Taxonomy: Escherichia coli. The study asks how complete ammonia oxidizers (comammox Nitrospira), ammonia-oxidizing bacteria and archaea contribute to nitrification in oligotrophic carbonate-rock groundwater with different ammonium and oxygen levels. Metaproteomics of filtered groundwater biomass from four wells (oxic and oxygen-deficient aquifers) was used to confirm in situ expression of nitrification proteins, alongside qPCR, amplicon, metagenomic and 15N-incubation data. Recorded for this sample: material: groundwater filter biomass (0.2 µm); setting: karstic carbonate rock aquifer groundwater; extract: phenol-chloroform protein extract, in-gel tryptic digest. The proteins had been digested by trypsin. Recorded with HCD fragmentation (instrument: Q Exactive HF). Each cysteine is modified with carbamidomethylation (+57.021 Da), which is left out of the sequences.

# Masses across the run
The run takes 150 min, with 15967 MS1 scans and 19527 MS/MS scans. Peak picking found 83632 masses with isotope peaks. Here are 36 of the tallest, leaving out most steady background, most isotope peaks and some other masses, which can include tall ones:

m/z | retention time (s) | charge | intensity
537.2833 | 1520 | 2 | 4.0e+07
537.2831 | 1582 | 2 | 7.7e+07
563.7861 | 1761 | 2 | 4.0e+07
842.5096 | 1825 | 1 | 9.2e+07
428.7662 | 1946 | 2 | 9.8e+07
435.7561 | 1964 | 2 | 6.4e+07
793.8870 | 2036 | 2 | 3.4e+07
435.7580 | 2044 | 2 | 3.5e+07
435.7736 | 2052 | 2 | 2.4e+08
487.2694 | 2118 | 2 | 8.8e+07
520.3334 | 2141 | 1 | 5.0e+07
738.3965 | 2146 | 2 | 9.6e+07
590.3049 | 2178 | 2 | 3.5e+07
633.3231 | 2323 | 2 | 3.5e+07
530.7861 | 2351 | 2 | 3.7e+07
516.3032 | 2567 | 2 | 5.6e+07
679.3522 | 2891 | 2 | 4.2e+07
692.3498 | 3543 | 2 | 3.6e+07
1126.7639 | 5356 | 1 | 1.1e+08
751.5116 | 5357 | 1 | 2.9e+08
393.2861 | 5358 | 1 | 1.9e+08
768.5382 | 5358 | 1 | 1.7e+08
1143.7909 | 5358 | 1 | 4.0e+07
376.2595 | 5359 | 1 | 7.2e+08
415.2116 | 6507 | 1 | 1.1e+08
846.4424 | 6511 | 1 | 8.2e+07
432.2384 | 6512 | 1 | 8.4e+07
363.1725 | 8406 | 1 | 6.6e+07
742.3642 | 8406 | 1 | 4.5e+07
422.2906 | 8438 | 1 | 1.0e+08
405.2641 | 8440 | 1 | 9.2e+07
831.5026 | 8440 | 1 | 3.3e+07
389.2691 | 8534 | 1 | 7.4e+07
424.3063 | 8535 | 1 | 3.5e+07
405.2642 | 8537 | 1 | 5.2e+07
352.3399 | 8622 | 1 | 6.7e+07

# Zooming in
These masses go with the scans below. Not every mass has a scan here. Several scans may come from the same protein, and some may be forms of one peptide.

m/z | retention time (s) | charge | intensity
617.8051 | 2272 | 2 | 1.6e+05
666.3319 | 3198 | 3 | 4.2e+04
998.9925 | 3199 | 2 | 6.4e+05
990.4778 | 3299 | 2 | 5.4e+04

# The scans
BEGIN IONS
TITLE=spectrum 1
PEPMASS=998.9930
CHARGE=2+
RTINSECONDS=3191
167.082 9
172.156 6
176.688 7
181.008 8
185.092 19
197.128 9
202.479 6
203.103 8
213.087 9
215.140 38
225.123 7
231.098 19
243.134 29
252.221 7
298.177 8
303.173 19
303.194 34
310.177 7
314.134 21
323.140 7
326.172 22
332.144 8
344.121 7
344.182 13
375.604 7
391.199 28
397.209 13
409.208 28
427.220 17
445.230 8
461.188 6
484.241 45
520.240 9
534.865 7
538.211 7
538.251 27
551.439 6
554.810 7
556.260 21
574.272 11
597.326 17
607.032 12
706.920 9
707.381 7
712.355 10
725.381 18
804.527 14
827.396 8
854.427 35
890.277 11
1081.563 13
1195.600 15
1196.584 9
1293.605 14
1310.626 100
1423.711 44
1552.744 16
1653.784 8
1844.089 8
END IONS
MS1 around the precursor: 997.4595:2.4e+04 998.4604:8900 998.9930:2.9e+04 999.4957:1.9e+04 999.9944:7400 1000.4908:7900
What each peak is: y2 +YK at 310.18; y3 +S at 397.21; y4 +S at 484.24; y5 +I at 597.33; y6 +Q at 725.38; y7 +E at 854.43; y9 +NI at 1081.56; y10 +N at 1195.60; y11 +D at 1310.63; y12 +I at 1423.71; y12++ at 712.36; y13 +E at 1552.74; y14 +T at 1653.78; y14++ at 827.40; b2 +EL at 243.13; b3 +T at 344.18; b4 +T at 445.23; b5 +E at 574.27; y6-H2O at 707.38; y11-NH3 at 1293.61; b2-H2O at 225.12; b3-H2O at 326.17; b4-H2O at 427.22; b5-H2O at 556.26; a2 at 215.14; int TT-H2O at 185.09; int TT at 203.10; int TE-H2O at 213.09; int TE at 231.10; int TTE-H2O at 314.13; int TTE at 332.14; int DNN at 344.12
Top hit: ELTTEIDNNIEQISSYK
Confidence: almost certain

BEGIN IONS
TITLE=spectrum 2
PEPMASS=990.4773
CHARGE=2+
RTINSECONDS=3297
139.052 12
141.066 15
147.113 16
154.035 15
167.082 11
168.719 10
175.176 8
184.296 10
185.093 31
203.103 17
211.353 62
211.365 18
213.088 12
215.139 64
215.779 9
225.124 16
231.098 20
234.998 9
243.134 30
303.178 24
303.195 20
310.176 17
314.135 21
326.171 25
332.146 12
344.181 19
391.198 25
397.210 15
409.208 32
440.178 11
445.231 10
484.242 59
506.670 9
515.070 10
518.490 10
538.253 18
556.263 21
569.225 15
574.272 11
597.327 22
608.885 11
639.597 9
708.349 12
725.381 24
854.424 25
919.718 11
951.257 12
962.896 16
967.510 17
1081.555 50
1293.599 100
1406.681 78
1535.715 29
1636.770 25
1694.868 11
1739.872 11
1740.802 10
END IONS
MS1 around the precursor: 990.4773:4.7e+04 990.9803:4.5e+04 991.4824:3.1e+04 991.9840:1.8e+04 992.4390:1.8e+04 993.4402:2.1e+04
Compared with scan 1, this peptide measures about 17.03 Da lighter. Shared peaks include scan 1's b5, y2, y3, y4, y5, y6, y7 and y9. Moved by the same mass: scan 1's y11 to 1293.60, y12 to 1406.68, y13 to 1535.72, y14 to 1636.77.
What each peak is: y1 +K at 147.11; y2 +Y at 310.18; y3 +S at 397.21; y4 +S at 484.24; y5 +I at 597.33; y6 +Q at 725.38; y7 +E at 854.42; y8 +I at 967.51; y9 +N at 1081.56; y11 +DN[Ammonia-loss] at 1293.60; y12 +I at 1406.68; y13 +E at 1535.72; y14 +T at 1636.77; b2 +EL at 243.13; b3 +T at 344.18; b4 +T at 445.23; b5 +E at 574.27; y6-NH3 at 708.35; b2-H2O at 225.12; b3-H2O at 326.17; b5-H2O at 556.26; a2 at 215.14; int TT-H2O at 185.09; int TT at 203.10; int TE-H2O at 213.09; int TE at 231.10; int TTE-H2O at 314.14; int TTE at 332.15; int IDN[Ammonia-loss]N at 440.18
Top hit: ELTTEIDN[Ammonia-loss]NIEQISSYK
Confidence: more likely than not
Alternative assignments: ELTTEIDNN[Ammonia-loss]IEQISSYK, less likely
The doubt is over which residue is modified.

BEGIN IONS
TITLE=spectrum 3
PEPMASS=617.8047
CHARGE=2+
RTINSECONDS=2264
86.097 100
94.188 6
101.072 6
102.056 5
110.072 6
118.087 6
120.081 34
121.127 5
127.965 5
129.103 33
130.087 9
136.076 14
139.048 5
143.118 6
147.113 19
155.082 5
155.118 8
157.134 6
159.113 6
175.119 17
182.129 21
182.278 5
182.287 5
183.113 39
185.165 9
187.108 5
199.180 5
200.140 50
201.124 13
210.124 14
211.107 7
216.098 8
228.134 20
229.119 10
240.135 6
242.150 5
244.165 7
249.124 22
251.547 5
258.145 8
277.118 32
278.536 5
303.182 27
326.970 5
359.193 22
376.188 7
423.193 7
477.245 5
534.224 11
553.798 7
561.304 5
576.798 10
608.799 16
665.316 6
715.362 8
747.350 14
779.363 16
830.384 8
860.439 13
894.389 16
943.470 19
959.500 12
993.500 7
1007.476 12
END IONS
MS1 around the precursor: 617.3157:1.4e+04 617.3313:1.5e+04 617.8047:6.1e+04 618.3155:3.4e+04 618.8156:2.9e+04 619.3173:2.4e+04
What each peak is: y1 +K at 147.11; y3 +M[Oxidation]E at 423.19; y5 +LT[Formyl] at 665.32; y6 +N at 779.36; y7 +D at 894.39; y8 +L at 1007.48; b2 +QV at 228.13; y1-H2O at 129.10; y1-NH3 at 130.09; y2-H2O at 258.15; y3-CH4SO at 359.19; y4-H2O at 534.22; y6-CH4SO at 715.36; y8-CH4SO at 943.47; b2-H2O at 210.12; b2-NH3 at 211.11; a1 at 101.07; a2 at 200.14; parent-H2O++ at 608.80; immonium L/I at 86.10; immonium E at 102.06
Top hit: QVLDNLT[Formyl]M[Oxidation]EK
Confidence: highly likely

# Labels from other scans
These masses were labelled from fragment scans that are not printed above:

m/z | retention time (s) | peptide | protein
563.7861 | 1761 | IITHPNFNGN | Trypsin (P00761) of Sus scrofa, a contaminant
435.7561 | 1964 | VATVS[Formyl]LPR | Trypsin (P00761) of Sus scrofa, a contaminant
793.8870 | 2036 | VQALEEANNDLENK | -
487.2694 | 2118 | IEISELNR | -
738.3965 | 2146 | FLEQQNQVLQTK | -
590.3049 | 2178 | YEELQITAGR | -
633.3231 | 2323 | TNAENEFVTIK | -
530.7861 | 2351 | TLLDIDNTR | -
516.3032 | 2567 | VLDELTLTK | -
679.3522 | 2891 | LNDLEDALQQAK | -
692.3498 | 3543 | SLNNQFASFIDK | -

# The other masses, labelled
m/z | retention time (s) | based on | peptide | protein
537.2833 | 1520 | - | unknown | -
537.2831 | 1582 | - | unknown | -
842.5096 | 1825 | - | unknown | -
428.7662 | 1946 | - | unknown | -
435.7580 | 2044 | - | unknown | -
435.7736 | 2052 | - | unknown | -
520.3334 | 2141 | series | probably an ethoxylated polymer, in a series with steps of C2H4O | -
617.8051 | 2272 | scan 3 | QVLDNLT[Formyl]M[Oxidation]EK | -
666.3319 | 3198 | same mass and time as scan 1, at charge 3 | ELTTEIDNNIEQISSYK | -
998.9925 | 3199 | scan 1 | ELTTEIDNNIEQISSYK | -
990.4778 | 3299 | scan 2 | ELTTEIDN[Ammonia-loss]NIEQISSYK (uncertain) | -
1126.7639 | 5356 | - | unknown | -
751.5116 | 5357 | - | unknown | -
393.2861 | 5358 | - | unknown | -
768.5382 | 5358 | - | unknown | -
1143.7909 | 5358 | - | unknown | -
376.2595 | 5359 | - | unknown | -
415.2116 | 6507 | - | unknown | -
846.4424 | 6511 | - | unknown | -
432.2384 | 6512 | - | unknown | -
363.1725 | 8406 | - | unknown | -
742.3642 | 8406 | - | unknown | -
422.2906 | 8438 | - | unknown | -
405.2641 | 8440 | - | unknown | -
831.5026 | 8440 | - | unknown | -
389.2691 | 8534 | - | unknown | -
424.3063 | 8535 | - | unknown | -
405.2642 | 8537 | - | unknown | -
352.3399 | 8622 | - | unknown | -